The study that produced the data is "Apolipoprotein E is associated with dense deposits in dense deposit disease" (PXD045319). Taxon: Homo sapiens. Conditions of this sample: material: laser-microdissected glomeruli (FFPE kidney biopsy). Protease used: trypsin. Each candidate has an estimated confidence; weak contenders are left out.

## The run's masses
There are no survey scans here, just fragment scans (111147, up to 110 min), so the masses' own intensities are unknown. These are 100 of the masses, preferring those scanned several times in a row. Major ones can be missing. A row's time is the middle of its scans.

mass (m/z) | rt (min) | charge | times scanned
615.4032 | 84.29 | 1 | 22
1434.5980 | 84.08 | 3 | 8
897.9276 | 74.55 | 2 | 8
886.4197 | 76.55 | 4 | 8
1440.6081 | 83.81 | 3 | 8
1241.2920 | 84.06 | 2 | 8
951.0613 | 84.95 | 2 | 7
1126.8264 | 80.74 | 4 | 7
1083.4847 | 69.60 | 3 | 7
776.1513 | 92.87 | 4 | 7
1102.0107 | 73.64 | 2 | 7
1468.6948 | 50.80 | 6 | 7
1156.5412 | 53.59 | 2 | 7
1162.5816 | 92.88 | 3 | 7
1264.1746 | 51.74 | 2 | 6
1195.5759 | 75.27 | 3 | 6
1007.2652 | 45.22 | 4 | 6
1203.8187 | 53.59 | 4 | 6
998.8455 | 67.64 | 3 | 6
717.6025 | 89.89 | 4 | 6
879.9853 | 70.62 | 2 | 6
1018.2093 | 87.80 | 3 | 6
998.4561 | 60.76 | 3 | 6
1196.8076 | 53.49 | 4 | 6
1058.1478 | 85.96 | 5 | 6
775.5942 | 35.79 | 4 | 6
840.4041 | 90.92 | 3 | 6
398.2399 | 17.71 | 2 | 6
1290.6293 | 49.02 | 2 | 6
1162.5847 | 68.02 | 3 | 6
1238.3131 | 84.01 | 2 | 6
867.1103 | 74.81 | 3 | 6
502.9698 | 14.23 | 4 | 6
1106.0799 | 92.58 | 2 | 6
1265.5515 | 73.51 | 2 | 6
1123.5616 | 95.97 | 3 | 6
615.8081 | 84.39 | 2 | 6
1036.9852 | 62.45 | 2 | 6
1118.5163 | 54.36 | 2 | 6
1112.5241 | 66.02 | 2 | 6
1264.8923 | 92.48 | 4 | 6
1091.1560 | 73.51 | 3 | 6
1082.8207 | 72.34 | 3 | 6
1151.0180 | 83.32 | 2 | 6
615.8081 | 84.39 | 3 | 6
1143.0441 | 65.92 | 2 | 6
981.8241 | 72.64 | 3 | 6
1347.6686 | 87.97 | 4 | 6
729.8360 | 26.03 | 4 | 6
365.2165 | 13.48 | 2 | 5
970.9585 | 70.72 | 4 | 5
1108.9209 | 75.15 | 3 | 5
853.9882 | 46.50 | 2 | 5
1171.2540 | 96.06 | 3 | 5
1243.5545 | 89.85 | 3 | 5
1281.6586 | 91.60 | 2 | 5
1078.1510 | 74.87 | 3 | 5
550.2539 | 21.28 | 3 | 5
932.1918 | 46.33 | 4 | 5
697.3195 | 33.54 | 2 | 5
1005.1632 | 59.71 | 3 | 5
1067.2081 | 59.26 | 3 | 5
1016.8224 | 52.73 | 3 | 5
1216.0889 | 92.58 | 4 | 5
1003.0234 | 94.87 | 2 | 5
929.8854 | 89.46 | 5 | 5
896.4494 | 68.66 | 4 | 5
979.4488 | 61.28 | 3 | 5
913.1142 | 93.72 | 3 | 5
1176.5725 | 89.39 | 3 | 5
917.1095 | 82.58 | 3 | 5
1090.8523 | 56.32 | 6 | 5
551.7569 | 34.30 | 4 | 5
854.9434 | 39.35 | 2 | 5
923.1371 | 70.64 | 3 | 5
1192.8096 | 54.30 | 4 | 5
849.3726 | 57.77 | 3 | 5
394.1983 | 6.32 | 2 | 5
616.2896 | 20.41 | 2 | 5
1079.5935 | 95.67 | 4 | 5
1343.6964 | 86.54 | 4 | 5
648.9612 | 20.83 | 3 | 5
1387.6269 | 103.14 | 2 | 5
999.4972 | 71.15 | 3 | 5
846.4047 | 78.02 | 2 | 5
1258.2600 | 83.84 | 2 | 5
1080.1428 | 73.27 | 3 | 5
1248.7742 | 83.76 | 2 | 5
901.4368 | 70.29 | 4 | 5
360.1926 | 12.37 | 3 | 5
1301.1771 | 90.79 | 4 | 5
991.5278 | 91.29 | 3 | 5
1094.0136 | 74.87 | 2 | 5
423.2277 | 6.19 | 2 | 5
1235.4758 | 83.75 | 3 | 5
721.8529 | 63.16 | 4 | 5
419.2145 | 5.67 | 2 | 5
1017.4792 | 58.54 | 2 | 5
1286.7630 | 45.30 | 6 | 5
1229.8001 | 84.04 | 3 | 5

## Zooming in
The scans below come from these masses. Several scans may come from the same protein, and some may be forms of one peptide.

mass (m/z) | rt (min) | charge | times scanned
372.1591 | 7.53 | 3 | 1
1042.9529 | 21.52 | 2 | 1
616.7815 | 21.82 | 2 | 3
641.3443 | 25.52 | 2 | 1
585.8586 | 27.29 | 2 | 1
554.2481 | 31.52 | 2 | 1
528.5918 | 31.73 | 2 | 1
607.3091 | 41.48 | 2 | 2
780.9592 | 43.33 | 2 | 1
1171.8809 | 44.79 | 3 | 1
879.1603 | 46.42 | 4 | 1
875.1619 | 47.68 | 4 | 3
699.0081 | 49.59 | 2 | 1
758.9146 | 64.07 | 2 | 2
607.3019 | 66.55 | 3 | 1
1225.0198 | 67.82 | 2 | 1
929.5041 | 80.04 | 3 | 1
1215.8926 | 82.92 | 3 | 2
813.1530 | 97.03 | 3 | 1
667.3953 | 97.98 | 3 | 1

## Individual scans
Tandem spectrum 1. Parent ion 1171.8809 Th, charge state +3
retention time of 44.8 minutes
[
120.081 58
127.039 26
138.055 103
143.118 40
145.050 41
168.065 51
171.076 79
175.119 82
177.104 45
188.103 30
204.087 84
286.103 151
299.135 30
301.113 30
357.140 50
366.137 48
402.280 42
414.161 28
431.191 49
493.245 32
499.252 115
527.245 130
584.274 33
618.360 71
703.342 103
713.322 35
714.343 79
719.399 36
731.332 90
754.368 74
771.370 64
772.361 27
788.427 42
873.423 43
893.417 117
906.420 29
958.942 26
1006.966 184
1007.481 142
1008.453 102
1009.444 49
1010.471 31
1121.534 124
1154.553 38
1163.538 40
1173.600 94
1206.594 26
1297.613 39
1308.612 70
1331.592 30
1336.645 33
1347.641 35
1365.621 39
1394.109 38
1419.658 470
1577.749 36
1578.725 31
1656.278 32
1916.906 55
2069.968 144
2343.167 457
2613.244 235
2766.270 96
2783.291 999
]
Peak labels:
ion	m/z
y1 +R	175.119
y3 +VK	402.280
y5 +TD	618.360
y7 +C[Carbamidomethyl]D	893.417
y8 +D	1008.453
y9 +I	1121.534
y12 +P[Oxidation]GQ	1419.658
y14 +GT	1577.749
y16^2 +PA	873.423
y19^2 +PP[Oxidation]G	1006.966
y20 +G	2069.968
y25	2613.244
y27 +P[Oxidation]G	2783.291
b8	731.332
b14	1331.592
y27-17	2766.270
b8-18	713.322
a2	177.104
a8	703.342
int P[Oxidation]G	171.076
int P[Oxidation]GD	286.103
int P[Oxidation]GQ	299.135
int GDAG	301.113
int P[Oxidation]GDA	357.140
int P[Oxidation]GDAG	414.161
int P[Oxidation]P[Oxidation]GF	431.191
int PP[Oxidation]GPAG	493.245
int P[Oxidation]GQID	527.245
immonium F	120.081
Suggested sequence: GFP[Oxidation]GDAGLP[Oxidation]GP[Oxidation]P[Oxidation]GFLGPP[Oxidation]GPAGTP[Oxidation]GQIDC[Carbamidomethyl]DTDVKR 0.35
Source protein: Collagen alpha-2(IV) chain (COL4A2, P08572), if the peptide is right

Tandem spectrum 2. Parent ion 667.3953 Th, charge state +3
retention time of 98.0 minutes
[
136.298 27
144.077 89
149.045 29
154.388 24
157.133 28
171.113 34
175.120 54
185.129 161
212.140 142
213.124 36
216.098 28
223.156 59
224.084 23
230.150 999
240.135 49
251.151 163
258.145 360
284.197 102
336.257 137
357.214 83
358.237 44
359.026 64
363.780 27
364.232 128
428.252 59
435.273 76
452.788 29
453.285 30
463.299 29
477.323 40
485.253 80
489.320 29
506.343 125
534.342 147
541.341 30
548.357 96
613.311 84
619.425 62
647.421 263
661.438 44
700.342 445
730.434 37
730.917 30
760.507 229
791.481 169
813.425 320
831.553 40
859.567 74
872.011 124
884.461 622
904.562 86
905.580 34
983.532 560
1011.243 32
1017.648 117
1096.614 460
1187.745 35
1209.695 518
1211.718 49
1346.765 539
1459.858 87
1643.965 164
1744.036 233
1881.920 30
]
Peak labels:
ion	m/z
y1 +R	175.120
y3 +YF	485.253
y4 +Q	613.311
y5 +S	700.342
y6 +L	813.425
y7 +A	884.461
y8 +V	983.532
y9 +L	1096.614
y10 +L	1209.695
y11 +H	1346.765
y12 +L	1459.858
y12^2	730.434
y14 +AI	1643.965
y15^2 +V	872.011
b2 +[Carbamidomethyl]-SL	258.145
b3 +V	357.214
b4 +A	428.252
b5 +I	541.341
b7 +LH	791.481
b8 +L	904.562
b8^2	452.788
b9 +L	1017.648
b11 +VA	1187.745
b2-18	240.135
a2	230.150
int AI-28	157.133
int VA	171.113
int AI	185.129
int SQ	216.098
int LH-28	223.156
int LH	251.151
int LVA	284.197
int AILH	435.273
Suggested sequence: [Carbamidomethyl]-SLVAILHLLVALSQYFR 0.70
Source protein: Alpha-parvin (PARVA, Q9NVD7), if the peptide is right

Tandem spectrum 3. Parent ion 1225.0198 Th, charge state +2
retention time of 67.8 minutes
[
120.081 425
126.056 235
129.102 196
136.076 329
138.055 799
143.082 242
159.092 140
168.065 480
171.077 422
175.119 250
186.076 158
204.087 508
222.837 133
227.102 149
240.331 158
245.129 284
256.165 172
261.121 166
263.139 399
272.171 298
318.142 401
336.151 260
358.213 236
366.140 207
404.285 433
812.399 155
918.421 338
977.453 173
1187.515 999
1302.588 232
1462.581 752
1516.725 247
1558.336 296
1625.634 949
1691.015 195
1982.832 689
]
Peak labels:
ion	m/z
y1 +R	175.119
y7	918.421
y10 +PGD	1187.515
y12 +C[Carbamidomethyl]N[Deamidated]	1462.581
y13 +Y	1625.634
y16 +PFL	1982.832
b3 +FST	336.151
y2-17	245.129
b3-18	318.142
int PFL	358.213
immonium F	120.081
immonium Y	136.076
Suggested sequence: FSTMPFLYC[Carbamidomethyl]N[Deamidated]PGDVC[Carbamidomethyl]YYASR 0.90
Source protein: Collagen alpha-2(IV) chain (COL4A2, P08572)

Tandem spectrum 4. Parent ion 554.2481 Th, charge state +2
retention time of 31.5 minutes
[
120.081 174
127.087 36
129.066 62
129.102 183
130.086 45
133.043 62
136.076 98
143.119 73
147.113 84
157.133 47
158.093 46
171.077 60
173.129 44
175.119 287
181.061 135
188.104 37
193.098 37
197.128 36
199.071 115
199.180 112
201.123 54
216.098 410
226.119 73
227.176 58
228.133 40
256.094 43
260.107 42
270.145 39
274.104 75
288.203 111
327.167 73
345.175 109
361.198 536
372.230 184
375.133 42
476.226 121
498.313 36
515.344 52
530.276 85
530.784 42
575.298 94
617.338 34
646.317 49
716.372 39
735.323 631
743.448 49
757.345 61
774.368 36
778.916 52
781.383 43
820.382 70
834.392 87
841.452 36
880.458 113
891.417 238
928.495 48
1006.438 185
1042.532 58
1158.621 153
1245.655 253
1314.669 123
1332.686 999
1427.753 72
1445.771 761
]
Peak labels:
ion	m/z
y1 +R	175.119
y2 +W	361.198
y3 +D	476.226
y4 +V	575.298
y5 +C[Carbamidomethyl]	735.323
y6 +V	834.392
y7 +G	891.417
y8 +N[Deamidated]	1006.438
b3 +TN[Deamidated]G	274.104
y1-17	158.093
b2-18	199.071
b3-18	256.094
int C[Carbamidomethyl]VD	375.133
immonium C(cam)	133.043
Suggested sequence: TN[Deamidated]GVC[Carbamidomethyl]VDWR 0.99
Source protein: von Willebrand factor (VWF, P04275)

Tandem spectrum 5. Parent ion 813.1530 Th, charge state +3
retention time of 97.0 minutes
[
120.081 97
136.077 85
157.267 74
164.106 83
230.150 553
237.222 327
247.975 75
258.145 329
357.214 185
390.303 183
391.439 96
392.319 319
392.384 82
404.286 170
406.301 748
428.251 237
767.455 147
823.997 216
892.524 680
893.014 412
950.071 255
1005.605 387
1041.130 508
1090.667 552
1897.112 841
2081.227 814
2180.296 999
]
Peak labels:
ion	m/z
y13^2	767.455
y14^2 +L	823.997
y15^2 +H	892.524
y16 +L	1897.112
y17^2 +I	1005.605
y18 +A	2081.227
y18^2	1041.130
y19 +V	2180.296
y19^2	1090.667
b2 +[Carbamidomethyl]-SL	258.145
b3 +V	357.214
b4 +A	428.251
a2	230.150
immonium F	120.081
immonium Y	136.077
Suggested sequence: [Carbamidomethyl]-SLVAILHLLVALSQYFRAPIR 0.30
Source protein: Alpha-parvin (PARVA, Q9NVD7), if the peptide is right

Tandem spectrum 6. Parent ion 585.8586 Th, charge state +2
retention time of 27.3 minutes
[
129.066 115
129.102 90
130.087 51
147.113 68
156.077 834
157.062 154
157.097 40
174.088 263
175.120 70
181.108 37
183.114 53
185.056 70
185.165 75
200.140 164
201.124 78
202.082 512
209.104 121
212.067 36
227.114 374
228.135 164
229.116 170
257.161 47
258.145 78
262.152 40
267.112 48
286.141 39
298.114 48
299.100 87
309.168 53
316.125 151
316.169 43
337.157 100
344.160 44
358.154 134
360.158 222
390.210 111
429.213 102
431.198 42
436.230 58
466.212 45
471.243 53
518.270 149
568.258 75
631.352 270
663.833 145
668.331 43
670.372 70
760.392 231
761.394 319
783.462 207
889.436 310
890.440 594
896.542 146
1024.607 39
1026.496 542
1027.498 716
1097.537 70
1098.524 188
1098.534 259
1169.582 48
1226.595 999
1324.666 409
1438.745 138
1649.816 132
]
Peak labels:
ion	m/z
y1 +K	147.113
b2 +KE	258.145
b6	670.372
b7 +L	783.462
b8 +L	896.542
b9 +Q	1024.607
y1-18	129.102
y1-17	130.087
y2-18	257.161
Suggested sequence: KELAQ[Deamidated]VLLQK 0.55
Source protein: Methylmalonic aciduria type A protein, mitochondrial (MMAA, Q8IVH4), if the peptide is right

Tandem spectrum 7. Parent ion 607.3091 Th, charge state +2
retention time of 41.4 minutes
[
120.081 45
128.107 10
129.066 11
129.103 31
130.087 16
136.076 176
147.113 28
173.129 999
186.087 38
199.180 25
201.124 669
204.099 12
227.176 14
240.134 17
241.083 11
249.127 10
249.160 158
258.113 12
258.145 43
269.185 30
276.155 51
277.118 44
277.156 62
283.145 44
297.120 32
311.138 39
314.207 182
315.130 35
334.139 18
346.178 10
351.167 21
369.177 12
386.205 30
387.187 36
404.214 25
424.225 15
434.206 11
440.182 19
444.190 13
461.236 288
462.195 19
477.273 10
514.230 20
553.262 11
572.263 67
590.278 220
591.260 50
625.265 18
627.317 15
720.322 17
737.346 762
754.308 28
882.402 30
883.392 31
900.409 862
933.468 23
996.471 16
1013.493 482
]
Peak labels:
ion	m/z
y1 +K	147.113
y2 +E	276.155
y3 +Q	404.214
y4 +G	461.236
y5 +E	590.278
y6 +F	737.346
y6^2	369.177
y7 +Y	900.409
y8 +L	1013.493
b2 +SL	201.124
b3 +L	314.207
b4 +Y	477.273
y1-18	129.103
y1-17	130.087
y2-18	258.145
y3-18	386.205
y3-17	387.187
y5-18	572.263
y6-17	720.322
y7-18	882.402
y8-17	996.471
a2	173.129
int GQ	186.087
int LL-28	199.180
int LL	227.176
int LY-28	249.160
int FE	277.118
int LY	277.156
int YF-28	283.145
int EGQ-18	297.120
int YF	311.138
int EGQ	315.130
int FEG	334.139
int LYF	424.225
int YFE	440.182
int FEGQ	462.195
int LYFE	553.262
immonium F	120.081
immonium Y	136.076
Suggested sequence: SLLYFEGQEK 0.99
Source protein: Collagen alpha-2(IV) chain (COL4A2, P08572)

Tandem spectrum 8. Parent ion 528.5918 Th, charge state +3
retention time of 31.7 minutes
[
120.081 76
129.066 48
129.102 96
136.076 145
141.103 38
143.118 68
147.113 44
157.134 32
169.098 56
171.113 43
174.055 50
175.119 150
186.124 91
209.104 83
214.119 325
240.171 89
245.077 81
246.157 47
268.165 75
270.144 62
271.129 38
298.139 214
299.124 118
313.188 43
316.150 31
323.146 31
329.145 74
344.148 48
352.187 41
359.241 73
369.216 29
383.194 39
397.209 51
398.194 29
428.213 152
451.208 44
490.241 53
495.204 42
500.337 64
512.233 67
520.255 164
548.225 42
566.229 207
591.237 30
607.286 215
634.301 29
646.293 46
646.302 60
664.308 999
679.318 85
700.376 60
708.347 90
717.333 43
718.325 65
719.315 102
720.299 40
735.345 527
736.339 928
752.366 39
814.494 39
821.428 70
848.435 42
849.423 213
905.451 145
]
Peak labels: -
Suggested sequence: unidentified

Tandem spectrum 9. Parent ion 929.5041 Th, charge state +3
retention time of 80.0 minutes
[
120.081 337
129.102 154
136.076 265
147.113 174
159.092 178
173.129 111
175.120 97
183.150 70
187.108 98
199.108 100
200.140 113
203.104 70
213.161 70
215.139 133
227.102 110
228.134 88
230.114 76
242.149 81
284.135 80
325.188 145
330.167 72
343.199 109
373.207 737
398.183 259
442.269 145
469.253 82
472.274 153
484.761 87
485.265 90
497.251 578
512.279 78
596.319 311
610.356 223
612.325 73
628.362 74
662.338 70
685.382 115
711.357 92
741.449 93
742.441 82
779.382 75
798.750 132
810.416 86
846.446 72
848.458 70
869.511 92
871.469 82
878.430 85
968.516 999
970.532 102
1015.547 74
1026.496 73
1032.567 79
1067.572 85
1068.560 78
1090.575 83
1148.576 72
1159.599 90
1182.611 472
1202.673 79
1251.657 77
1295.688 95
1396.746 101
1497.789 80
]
Peak labels:
ion	m/z
y1 +K	147.113
y3 +PE	373.207
y3^2	187.108
y4 +V	472.274
y6 +NV	685.382
y7 +W	871.469
y8 +P	968.516
y8^2	484.761
y9 +V	1067.572
y10 +D	1182.611
y11 +I	1295.688
y12 +T	1396.746
y13 +T	1497.789
b2 +LT	215.139
b3 +Q	343.199
b4 +V	442.269
b6 +SV	628.362
b7 +L	741.449
b8 +Q	869.511
b9 +Y	1032.567
y1-18	129.102
b3-18	325.188
b5-17	512.279
b6-18	610.356
b9-17	1015.547
b11-17	1159.599
int PE-28	199.108
int QV-28	200.140
int VL	213.161
int PE	227.102
int QV	228.134
int TQ	230.114
int LQ	242.149
int TID	330.167
int PWN	398.183
int VPWN	497.251
int PWNVV	596.319
immonium Y	136.076
immonium W	159.092
y8^2 13C	485.265
Suggested sequence: LTQVSVLQYGSITTIDVPWNVVPEK 0.99
Source protein: von Willebrand factor (VWF, P04275)

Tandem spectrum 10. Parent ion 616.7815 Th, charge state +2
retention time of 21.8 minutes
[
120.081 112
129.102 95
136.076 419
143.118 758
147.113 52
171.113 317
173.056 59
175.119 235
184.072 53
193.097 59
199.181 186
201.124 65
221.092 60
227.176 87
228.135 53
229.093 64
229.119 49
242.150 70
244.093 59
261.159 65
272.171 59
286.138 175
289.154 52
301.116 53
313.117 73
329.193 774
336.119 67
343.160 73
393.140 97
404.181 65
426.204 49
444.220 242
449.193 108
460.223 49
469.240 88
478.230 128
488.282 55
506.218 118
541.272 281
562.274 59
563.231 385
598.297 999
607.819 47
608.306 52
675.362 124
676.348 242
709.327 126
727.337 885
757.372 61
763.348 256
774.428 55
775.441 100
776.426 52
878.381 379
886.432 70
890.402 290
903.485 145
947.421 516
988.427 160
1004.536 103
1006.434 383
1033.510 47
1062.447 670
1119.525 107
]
Peak labels:
ion	m/z
y1 +R	175.119
y2 +P	272.171
y3 +G	329.193
y4 +D	444.220
y5 +P	541.272
y6 +G	598.297
y7 +Q[Deamidated]	727.337
y8 +Y	890.402
y9 +G	947.421
y10 +D	1062.447
b2 +GL	171.113
b3 +D	286.138
b4 +G	343.160
y4-18	426.204
y7-18	709.327
a2	143.118
int DG	173.056
int GY-28	193.097
int LD-28	201.124
int GY	221.092
int LD	229.119
int DGY	336.119
immonium Y	136.076
Suggested sequence: GLDGYQ[Deamidated]GPDGPR 0.99
Source protein: Collagen alpha-2(IV) chain (COL4A2, P08572)

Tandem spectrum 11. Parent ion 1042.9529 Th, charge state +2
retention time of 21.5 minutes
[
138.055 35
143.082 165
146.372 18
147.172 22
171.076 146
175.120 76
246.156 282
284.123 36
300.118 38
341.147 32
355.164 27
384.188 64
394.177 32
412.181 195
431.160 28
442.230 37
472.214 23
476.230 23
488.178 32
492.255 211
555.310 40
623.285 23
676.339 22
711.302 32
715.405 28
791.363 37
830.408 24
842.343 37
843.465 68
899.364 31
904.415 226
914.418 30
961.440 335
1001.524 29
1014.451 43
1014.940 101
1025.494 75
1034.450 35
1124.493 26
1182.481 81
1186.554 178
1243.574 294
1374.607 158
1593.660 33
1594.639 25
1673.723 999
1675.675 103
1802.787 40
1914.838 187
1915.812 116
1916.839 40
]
Peak labels:
ion	m/z
y1 +R	175.120
y4 +P[Oxidation]GF	492.255
y7 +P[Oxidation]GE	791.363
y8 +P[Oxidation]	904.415
y9 +G	961.440
y11 +PQ	1186.554
y12 +G	1243.574
y13 +M	1374.607
y16 +P[Oxidation]GE	1673.723
y19 +P[Oxidation]GA	1914.838
y20^2 +P[Oxidation]	1014.451
b2 +GP[Oxidation]	171.076
b3 +P[Oxidation]	284.123
b4 +G	341.147
b5 +A	412.181
b8 +P[Oxidation]GE	711.302
b9 +M	842.343
b10 +G	899.364
b17	1593.660
b5-18	394.177
a2	143.082
a5	384.188
precursor-17^2	1034.450
int P[Oxidation]GE	300.118
int P[Oxidation]P[Oxidation]GA	355.164
int P[Oxidation]GEM	431.160
int P[Oxidation]GEMG	488.178
Suggested sequence: GP[Oxidation]P[Oxidation]GAP[Oxidation]GEMGPQGP[Oxidation]P[Oxidation]GEP[Oxidation]GFR 0.75
Source protein: Collagen alpha-2(IV) chain (COL4A2, P08572), if the peptide is right

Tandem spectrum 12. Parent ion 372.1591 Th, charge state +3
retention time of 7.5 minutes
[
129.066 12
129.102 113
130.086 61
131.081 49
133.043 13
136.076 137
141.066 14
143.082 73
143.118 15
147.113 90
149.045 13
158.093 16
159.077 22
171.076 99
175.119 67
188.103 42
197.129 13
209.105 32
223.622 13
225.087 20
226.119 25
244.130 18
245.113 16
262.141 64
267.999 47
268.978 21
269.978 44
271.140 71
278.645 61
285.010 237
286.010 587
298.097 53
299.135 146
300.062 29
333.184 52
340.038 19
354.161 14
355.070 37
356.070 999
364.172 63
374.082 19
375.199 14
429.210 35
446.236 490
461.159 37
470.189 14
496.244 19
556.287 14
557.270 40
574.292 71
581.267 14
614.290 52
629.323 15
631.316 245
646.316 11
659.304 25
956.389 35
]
Peak labels:
ion	m/z
y1 +K	147.113
y2 +N[Deamidated]	262.141
y4 +YA	496.244
y5 +Y	659.304
y7 +C[Carbamidomethyl]H	956.389
b2 +GT	159.077
y1-18	129.102
y1-17	130.086
y2-18	244.130
y2-17	245.113
y7-17^2	470.189
b2-18	141.066
a2	131.081
immonium C(cam)	133.043
immonium Y	136.076
Suggested sequence: GTC[Carbamidomethyl]HYYAN[Deamidated]K 0.85
Source protein: Collagen alpha-2(IV) chain (COL4A2, P08572)

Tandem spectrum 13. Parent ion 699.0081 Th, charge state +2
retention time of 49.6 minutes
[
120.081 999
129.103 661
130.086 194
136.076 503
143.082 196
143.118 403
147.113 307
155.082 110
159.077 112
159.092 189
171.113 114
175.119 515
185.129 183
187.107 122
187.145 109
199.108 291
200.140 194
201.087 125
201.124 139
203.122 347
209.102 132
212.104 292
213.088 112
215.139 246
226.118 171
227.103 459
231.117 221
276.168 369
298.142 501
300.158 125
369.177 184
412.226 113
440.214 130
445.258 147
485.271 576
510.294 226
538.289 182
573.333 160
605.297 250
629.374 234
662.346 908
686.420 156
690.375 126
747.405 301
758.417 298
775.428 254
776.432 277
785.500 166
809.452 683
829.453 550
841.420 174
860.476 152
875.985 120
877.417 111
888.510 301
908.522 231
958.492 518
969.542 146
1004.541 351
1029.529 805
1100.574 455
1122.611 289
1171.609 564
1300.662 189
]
Peak labels: -
Suggested sequence: unidentified

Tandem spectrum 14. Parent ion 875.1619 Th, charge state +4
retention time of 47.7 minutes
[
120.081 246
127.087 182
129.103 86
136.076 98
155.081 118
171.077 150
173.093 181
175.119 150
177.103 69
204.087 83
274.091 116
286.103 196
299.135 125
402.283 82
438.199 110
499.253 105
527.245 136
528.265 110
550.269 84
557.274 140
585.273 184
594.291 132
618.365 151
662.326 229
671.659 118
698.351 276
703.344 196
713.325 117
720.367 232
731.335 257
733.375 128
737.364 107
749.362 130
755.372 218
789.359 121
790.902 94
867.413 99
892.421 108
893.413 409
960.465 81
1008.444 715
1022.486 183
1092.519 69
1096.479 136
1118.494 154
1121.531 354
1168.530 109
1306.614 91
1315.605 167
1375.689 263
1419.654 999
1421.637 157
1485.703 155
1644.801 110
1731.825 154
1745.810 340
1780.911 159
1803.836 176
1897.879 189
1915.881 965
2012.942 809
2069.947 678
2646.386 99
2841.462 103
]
Peak labels:
ion	m/z
y1 +R	175.119
y3 +VK	402.283
y5 +TD	618.365
y6 +D	733.375
y7 +C[Carbamidomethyl]	893.413
y8 +D	1008.444
y9 +I	1121.531
y11 +GQ	1306.614
y12 +P[Oxidation]	1419.654
y14^2 +GT	789.359
y15^3 +A	550.269
y16 +P	1745.810
y18 +P[Oxidation]G	1915.881
y19 +P	2012.942
y19^3	671.659
y20 +G	2069.947
b8	731.335
b13	1168.530
b14 +F	1315.605
b16 +LG	1485.703
y7-18^2	438.199
y18-18	1897.879
b8-18	713.325
a2	177.103
a8	703.344
int GP-28	127.087
int GP	155.081
int P[Oxidation]G	171.077
int P[Oxidation]GD	286.103
int P[Oxidation]GQ	299.135
int P[Oxidation]GQID	527.245
immonium F	120.081
Suggested sequence: GFP[Oxidation]GDAGLP[Oxidation]GPP[Oxidation]GFLGPP[Oxidation]GPAGTP[Oxidation]GQIDC[Carbamidomethyl]DTDVKR 0.55; or GFP[Oxidation]GDAGLPGP[Oxidation]P[Oxidation]GFLGPP[Oxidation]GPAGTP[Oxidation]GQIDC[Carbamidomethyl]DTDVKR 0.10
Source protein: Collagen alpha-2(IV) chain (COL4A2, P08572), if the peptide is right

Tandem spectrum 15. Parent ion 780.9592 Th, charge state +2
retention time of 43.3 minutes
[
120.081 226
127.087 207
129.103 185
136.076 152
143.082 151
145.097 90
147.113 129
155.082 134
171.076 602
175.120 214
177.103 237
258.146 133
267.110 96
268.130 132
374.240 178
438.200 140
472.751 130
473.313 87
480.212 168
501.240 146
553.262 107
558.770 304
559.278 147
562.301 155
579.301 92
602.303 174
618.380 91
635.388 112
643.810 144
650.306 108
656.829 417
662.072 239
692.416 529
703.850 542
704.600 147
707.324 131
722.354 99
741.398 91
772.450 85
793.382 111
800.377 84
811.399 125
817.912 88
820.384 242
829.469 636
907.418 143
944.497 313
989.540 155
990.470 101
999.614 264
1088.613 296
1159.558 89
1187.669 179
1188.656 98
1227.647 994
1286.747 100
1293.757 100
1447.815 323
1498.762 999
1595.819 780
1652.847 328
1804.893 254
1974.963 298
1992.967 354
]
Peak labels:
ion	m/z
y1 +K	147.113
y3 +VQ	374.240
y4 +V	473.313
y9	999.614
y11^2 +HV	618.380
y13 +PD	1447.815
b5	562.301
b9	989.540
b10 +V	1088.613
b11 +V	1187.669
b12 +V	1286.747
y1-18	129.103
y2-17	258.146
precursor-17^2	772.450
Suggested sequence: LPDHVSIQVVVVQK 0.90
Source protein: Alpha-parvin (PARVA, Q9NVD7)

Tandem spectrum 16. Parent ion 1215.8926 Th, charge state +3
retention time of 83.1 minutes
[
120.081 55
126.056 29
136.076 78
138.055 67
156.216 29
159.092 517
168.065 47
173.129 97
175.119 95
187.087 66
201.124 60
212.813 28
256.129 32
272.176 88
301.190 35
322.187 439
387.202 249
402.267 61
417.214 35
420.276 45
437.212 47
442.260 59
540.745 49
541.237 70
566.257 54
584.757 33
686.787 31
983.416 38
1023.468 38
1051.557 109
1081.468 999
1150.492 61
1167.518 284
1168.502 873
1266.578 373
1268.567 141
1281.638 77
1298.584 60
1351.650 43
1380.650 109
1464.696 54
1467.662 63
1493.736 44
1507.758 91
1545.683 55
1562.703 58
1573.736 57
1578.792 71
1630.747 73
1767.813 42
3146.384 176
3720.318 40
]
Peak labels: -
Suggested sequence: none found

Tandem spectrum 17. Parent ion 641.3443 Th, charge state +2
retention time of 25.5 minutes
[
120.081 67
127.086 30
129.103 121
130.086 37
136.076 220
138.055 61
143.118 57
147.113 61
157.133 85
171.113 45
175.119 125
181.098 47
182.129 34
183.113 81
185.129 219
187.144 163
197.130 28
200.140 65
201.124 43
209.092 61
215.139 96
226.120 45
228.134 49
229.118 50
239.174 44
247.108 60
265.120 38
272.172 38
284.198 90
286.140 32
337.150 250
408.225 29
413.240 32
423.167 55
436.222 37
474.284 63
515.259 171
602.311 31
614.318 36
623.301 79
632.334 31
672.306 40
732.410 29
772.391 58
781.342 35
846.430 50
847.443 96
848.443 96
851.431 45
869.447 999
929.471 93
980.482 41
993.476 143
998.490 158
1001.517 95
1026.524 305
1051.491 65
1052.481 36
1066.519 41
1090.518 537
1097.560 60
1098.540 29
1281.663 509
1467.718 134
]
Peak labels:
ion	m/z
y1 +R	175.119
y5	515.259
y6 +V	614.318
y8 +GT	772.391
y9 +P	869.447
y10 +Q[Deamidated]	998.490
y11 +V	1097.560
b2 +IA	185.129
b3 +V	284.198
b4 +Q[Deamidated]	413.240
y9-18	851.431
y10-18	980.482
a2	157.133
precursor-18^2	632.334
Suggested sequence: IAVQ[Deamidated]PGTVGPQ[Deamidated]GR 0.99
Source protein: Collagen alpha-2(IV) chain (COL4A2, P08572)

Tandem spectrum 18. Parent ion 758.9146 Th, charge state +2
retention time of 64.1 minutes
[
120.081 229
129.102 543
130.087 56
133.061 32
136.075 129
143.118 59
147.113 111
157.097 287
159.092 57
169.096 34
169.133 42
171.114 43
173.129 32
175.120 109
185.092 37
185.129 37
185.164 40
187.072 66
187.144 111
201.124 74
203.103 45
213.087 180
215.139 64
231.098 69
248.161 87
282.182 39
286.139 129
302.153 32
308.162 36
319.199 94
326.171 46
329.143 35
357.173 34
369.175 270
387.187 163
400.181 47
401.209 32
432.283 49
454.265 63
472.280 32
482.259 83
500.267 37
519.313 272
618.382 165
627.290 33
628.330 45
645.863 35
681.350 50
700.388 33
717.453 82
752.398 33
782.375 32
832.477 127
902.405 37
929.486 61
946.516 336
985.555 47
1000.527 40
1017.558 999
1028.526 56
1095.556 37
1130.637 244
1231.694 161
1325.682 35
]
Peak labels:
ion	m/z
y1 +K	147.113
y2 +T	248.161
y3 +A	319.199
y4 +L	432.283
y5 +S	519.313
y6 +V	618.382
y7 +V	717.453
y8 +D	832.477
y9 +N	946.516
y10 +A	1017.558
y11 +I	1130.637
y12 +T	1231.694
b2 +GV	157.097
b3 +E	286.139
b4 +T	387.187
b5 +I	500.267
y1-17	130.087
y9-17	929.486
y10-17	1000.527
b4-18	369.175
b5-18	482.259
b8-18	782.375
a2	129.102
a5	472.280
int SL-28	173.129
int IA	185.129
int TI-28	187.144
int SL	201.124
int ET-28	203.103
int ET-18	213.087
int TI	215.139
int ET	231.098
int NDV	329.143
int ANDV	400.181
Suggested sequence: GVETIANDVVSLATK 0.99
Source protein: Dihydrolipoyllysine-residue acetyltransferase component of pyruvate dehydrogenase complex, mitochondrial (DLAT, P10515)

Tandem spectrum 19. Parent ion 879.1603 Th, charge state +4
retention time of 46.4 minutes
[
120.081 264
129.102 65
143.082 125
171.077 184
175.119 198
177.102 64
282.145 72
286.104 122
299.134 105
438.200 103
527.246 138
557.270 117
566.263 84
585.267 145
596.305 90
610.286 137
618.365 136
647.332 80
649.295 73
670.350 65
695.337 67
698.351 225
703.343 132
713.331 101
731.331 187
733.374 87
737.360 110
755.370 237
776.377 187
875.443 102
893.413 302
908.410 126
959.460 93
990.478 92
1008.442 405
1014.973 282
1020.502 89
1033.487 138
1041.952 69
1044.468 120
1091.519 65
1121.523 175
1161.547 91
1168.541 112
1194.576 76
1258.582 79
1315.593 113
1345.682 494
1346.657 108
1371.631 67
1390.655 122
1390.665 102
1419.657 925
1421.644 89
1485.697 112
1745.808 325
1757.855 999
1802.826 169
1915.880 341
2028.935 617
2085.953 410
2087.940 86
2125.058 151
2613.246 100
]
Peak labels:
ion	m/z
y1 +R	175.119
y5	618.365
y6 +D	733.374
y7 +C[Carbamidomethyl]	893.413
y8 +D	1008.442
y9 +I	1121.523
y12 +P[Oxidation]GQ	1419.657
y16	1745.808
y17 +G	1802.826
y18 +P[Oxidation]	1915.880
y19 +P[Oxidation]	2028.935
y19^2	1014.973
y20 +G	2085.953
y24^2	1258.582
y25 +P	2613.246
b8	731.331
b13	1168.541
b14 +F	1315.593
b16 +LG	1485.697
y7-18^2	438.200
y21-17^2	1091.519
b8-18	713.331
a2	177.102
a8	703.343
int P[Oxidation]G-28	143.082
int P[Oxidation]G	171.077
int P[Oxidation]GD	286.104
int P[Oxidation]GQ	299.134
int P[Oxidation]GQID	527.246
int P[Oxidation]GPP[Oxidation]GF	585.267
immonium F	120.081
Suggested sequence: GFP[Oxidation]GDAGLP[Oxidation]GPP[Oxidation]GFLGP[Oxidation]P[Oxidation]GPAGTP[Oxidation]GQIDC[Carbamidomethyl]DTDVKR 0.60
Source protein: Collagen alpha-2(IV) chain (COL4A2, P08572), if the peptide is right

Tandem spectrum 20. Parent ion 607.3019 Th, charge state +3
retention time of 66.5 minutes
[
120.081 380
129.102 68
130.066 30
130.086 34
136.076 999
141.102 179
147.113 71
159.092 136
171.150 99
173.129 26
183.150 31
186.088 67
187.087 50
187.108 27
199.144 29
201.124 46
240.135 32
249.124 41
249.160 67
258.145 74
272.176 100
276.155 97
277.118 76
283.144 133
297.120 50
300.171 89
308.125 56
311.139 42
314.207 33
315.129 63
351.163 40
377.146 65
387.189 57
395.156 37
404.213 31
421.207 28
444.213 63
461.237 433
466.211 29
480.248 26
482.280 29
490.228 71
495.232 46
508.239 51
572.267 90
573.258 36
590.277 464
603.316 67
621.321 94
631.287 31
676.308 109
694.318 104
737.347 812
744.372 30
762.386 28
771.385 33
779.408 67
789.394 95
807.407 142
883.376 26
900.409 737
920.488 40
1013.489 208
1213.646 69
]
Against scan 7, the neutral mass is about 606.28 Da heavier. The peaks in common include scan 7's y1, y2, y3, y4, y5, y6, y7 and y8. Moved by the same mass: scan 7's b2 to 807.407 (b7 here), b3 to 920.488 (b8 here).
Peak labels:
ion	m/z
y1 +K	147.113
y2 +E	276.155
y3 +Q	404.213
y4 +G	461.237
y5 +E	590.277
y6 +F	737.347
y7 +Y	900.409
y8 +L	1013.489
b2 +LW	300.171
b6	694.318
b7 +L	807.407
b8 +L	920.488
y1-18	129.102
y1-17	130.086
y2-18	258.145
y2-17^2	130.066
y3-17	387.189
y4-17	444.213
y5-18	572.267
y5-17	573.258
y7-17	883.376
b6-18	676.308
b7-18	789.394
a2	272.176
a7	779.408
int SL-28	173.129
int GQ	186.088
int SL	201.124
int FE-28	249.124
int FE	277.118
int YF-28	283.144
int EGQ-18	297.120
int SGY	308.125
int YF	311.139
int SLL	314.207
int EGQ	315.129
int SGYS	395.156
int GYSL	421.207
immonium F	120.081
immonium Y	136.076
immonium W	159.092
Suggested sequence: LWSGYSLLYFEGQEK 0.99
Source protein: Collagen alpha-2(IV) chain (COL4A2, P08572)

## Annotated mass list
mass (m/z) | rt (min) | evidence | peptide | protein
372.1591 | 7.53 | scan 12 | GTC[Carbamidomethyl]HYYAN[Deamidated]K | COL4A2
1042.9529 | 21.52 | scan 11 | GP[Oxidation]P[Oxidation]GAP[Oxidation]GEMGPQGP[Oxidation]P[Oxidation]GEP[Oxidation]GFR (uncertain) | COL4A2, if the peptide is right
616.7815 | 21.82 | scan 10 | GLDGYQ[Deamidated]GPDGPR | COL4A2
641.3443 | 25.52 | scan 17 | IAVQ[Deamidated]PGTVGPQ[Deamidated]GR | COL4A2
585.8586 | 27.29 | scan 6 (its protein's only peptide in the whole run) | KELAQ[Deamidated]VLLQK (uncertain) | MMAA, if the peptide is right (rests on one peptide)
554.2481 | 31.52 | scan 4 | TN[Deamidated]GVC[Carbamidomethyl]VDWR | VWF
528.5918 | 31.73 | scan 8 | unknown | -
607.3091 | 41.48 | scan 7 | SLLYFEGQEK | COL4A2
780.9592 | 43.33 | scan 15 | LPDHVSIQVVVVQK | PARVA
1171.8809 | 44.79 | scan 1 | GFP[Oxidation]GDAGLP[Oxidation]GP[Oxidation]P[Oxidation]GFLGPP[Oxidation]GPAGTP[Oxidation]GQIDC[Carbamidomethyl]DTDVKR (only a guess) | COL4A2, if the peptide is right
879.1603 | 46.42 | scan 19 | GFP[Oxidation]GDAGLP[Oxidation]GPP[Oxidation]GFLGP[Oxidation]P[Oxidation]GPAGTP[Oxidation]GQIDC[Carbamidomethyl]DTDVKR (uncertain) | COL4A2, if the peptide is right
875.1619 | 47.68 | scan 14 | GFP[Oxidation]GDAGLP[Oxidation]GPP[Oxidation]GFLGPP[Oxidation]GPAGTP[Oxidation]GQIDC[Carbamidomethyl]DTDVKR (uncertain) | COL4A2, if the peptide is right
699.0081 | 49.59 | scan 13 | unknown | -
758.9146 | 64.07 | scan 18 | GVETIANDVVSLATK | DLAT
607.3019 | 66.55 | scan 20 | LWSGYSLLYFEGQEK | COL4A2
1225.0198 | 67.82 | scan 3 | FSTMPFLYC[Carbamidomethyl]N[Deamidated]PGDVC[Carbamidomethyl]YYASR | COL4A2
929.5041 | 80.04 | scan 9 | LTQVSVLQYGSITTIDVPWNVVPEK | VWF
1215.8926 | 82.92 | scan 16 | unknown | -
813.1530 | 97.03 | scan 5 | [Carbamidomethyl]-SLVAILHLLVALSQYFRAPIR (only a guess) | PARVA, if the peptide is right
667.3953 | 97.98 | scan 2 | [Carbamidomethyl]-SLVAILHLLVALSQYFR (uncertain) | PARVA, if the peptide is right

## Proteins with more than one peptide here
- Scans 3, 7, 10, 12, 17 and 20: 6 peptides of Collagen alpha-2(IV) chain (COL4A2, P08572). These scans cover residues 323-334, 1397-1409, 1511-1525, 1541-1560 and 1663-1671 of its 1712 residues. Scans 1, 11, 14 and 19 may belong here too.
- Scans 4 and 9: 2 peptides of von Willebrand factor (VWF, P04275). These scans cover residues 1727-1751 and 2186-2194 of its 2813 residues.